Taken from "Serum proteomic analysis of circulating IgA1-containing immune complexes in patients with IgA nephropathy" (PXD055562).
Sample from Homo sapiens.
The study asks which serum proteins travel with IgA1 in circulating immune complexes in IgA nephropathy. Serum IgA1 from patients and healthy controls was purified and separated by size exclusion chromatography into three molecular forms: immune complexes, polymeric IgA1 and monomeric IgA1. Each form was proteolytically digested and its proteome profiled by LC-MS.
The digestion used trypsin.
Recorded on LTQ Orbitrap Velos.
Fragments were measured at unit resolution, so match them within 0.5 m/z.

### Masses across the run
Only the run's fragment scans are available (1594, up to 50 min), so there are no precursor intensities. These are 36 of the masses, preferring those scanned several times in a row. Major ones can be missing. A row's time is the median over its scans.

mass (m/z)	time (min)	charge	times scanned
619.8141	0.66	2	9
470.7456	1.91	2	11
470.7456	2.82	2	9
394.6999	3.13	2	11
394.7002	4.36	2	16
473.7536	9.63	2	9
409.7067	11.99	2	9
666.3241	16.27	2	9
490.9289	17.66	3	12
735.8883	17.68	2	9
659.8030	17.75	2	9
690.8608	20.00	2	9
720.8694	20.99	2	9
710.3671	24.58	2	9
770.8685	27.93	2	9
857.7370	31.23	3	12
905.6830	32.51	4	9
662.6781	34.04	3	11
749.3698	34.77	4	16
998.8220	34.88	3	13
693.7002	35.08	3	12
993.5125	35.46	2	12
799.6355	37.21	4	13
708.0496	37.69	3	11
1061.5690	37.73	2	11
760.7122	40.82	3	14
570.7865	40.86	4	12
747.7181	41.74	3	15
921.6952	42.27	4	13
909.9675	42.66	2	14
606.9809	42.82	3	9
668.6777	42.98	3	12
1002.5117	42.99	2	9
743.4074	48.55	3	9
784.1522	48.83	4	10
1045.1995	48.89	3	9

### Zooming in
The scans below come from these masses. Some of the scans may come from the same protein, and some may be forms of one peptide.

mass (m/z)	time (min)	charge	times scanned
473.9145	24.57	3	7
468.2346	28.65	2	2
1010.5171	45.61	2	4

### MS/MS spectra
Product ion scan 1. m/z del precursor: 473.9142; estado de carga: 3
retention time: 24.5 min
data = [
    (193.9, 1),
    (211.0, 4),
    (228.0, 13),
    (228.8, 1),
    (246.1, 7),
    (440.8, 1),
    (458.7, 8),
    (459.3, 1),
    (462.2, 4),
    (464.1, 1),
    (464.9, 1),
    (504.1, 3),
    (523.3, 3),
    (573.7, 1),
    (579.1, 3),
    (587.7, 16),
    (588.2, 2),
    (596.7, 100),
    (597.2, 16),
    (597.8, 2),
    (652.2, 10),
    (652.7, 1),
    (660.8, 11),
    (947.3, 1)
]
Matched peaks: y2 246.1; y7++ 458.7; y9++ 596.7; y10++ 660.8; b2 228.0; b4 504.1; b9++ 587.7; b2-NH3 211.0; y10-H2O++ or y10-NH3++ 652.2
First choice: VQFELHYQEVK, confident
From: Inter-alpha-trypsin inhibitor heavy chain H2 (ITIH2, P19823)

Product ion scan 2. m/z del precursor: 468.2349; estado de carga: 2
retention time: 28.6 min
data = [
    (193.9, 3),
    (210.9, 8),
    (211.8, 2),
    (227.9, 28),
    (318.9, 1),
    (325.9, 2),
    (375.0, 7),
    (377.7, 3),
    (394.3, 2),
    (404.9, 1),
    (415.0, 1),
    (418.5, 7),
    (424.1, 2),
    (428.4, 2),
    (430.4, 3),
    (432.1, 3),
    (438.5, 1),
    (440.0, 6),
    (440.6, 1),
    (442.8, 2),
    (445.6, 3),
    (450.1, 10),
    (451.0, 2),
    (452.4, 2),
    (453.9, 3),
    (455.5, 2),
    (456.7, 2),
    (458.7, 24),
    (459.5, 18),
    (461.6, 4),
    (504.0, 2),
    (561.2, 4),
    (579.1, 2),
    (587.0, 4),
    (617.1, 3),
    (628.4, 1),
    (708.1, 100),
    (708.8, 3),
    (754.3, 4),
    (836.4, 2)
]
Matched peaks: y3 432.1; y4 561.2; y5 708.1; y6 836.4; y6++ 418.5; b2 227.9; b3 375.0; b5 617.1; b6 754.3; b2-NH3 210.9
First choice: VQFELHY, confident
From: Inter-alpha-trypsin inhibitor heavy chain H2 (ITIH2, P19823)

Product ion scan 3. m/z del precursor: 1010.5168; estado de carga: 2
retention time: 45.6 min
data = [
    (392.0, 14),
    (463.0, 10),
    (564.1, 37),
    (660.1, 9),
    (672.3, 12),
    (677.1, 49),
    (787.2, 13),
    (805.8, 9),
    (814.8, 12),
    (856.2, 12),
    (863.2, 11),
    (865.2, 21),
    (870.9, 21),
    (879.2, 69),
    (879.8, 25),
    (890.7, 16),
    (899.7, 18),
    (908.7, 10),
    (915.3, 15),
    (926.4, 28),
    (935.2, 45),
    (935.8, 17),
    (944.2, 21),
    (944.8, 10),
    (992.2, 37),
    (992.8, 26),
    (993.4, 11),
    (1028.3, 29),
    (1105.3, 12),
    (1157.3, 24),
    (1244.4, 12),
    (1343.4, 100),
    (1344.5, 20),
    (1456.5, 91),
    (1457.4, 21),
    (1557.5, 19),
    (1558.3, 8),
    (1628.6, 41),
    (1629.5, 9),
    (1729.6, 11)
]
Matched peaks: y4 392.0; y5 463.0; y6 564.1; y7 677.1; y9 863.2; y10 992.2; y11 1105.3; y17++ 879.2; b7 787.2; b8 915.3; b9 1028.3; b10 1157.3; b11 1244.4; b12 1343.4; b13 1456.5; b14 1557.5; b15 1628.6; b15++ 814.8; b16 1729.6; b16++ 865.2; b17++ 908.7; b18++ 944.2; y7-NH3 660.1; b18-H2O++ 935.2; b12++ or b6 672.3; b12 13C 1344.5; b13 13C 1457.4; b14 13C 1558.3; b15 13C 1629.5
First choice: FDPAKLDQIESVITATSAN, confident
From: Inter-alpha-trypsin inhibitor heavy chain H2 (ITIH2, P19823)

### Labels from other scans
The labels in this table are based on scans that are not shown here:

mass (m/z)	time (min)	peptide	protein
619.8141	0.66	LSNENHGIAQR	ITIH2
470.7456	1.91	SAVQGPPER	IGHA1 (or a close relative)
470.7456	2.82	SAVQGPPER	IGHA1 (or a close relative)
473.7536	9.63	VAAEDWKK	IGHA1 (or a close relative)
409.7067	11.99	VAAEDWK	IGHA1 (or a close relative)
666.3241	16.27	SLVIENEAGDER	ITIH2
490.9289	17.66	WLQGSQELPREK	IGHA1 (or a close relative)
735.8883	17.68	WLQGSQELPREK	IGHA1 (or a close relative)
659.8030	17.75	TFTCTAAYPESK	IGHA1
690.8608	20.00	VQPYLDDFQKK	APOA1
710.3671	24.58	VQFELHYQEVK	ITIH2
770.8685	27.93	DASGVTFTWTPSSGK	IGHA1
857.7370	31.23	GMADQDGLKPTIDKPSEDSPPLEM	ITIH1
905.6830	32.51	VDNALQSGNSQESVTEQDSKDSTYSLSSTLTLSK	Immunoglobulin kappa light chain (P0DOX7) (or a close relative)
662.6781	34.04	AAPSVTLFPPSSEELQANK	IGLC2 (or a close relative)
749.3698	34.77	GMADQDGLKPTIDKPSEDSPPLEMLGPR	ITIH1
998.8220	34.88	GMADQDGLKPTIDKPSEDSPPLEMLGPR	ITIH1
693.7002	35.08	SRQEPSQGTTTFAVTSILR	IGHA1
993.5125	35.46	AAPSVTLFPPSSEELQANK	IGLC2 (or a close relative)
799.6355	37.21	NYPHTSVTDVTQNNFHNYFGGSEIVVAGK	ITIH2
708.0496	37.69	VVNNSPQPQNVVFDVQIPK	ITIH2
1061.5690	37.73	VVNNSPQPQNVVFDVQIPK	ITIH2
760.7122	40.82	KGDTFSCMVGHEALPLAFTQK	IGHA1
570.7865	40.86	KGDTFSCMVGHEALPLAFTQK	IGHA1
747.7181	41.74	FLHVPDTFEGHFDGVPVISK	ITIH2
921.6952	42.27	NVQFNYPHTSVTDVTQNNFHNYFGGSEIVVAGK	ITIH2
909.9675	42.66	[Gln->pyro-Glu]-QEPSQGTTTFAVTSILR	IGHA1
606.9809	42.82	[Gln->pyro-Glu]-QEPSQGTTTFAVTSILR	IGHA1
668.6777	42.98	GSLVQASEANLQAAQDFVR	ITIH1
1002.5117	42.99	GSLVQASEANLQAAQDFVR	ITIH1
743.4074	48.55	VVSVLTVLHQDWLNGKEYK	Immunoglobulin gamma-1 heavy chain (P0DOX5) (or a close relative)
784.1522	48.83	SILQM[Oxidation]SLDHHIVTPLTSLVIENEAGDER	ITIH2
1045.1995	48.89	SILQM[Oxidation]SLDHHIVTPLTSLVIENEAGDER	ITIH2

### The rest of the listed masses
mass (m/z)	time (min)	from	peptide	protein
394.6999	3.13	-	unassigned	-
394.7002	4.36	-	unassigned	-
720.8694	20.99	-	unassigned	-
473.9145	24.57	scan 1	VQFELHYQEVK	ITIH2
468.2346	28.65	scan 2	VQFELHY	ITIH2
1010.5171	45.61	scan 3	FDPAKLDQIESVITATSAN	ITIH2

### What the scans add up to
- Scans 1, 2 and 3: 3 peptides of Inter-alpha-trypsin inhibitor heavy chain H2 (ITIH2, P19823). These scans cover residues 177-187 and 533-551 of its 946 residues.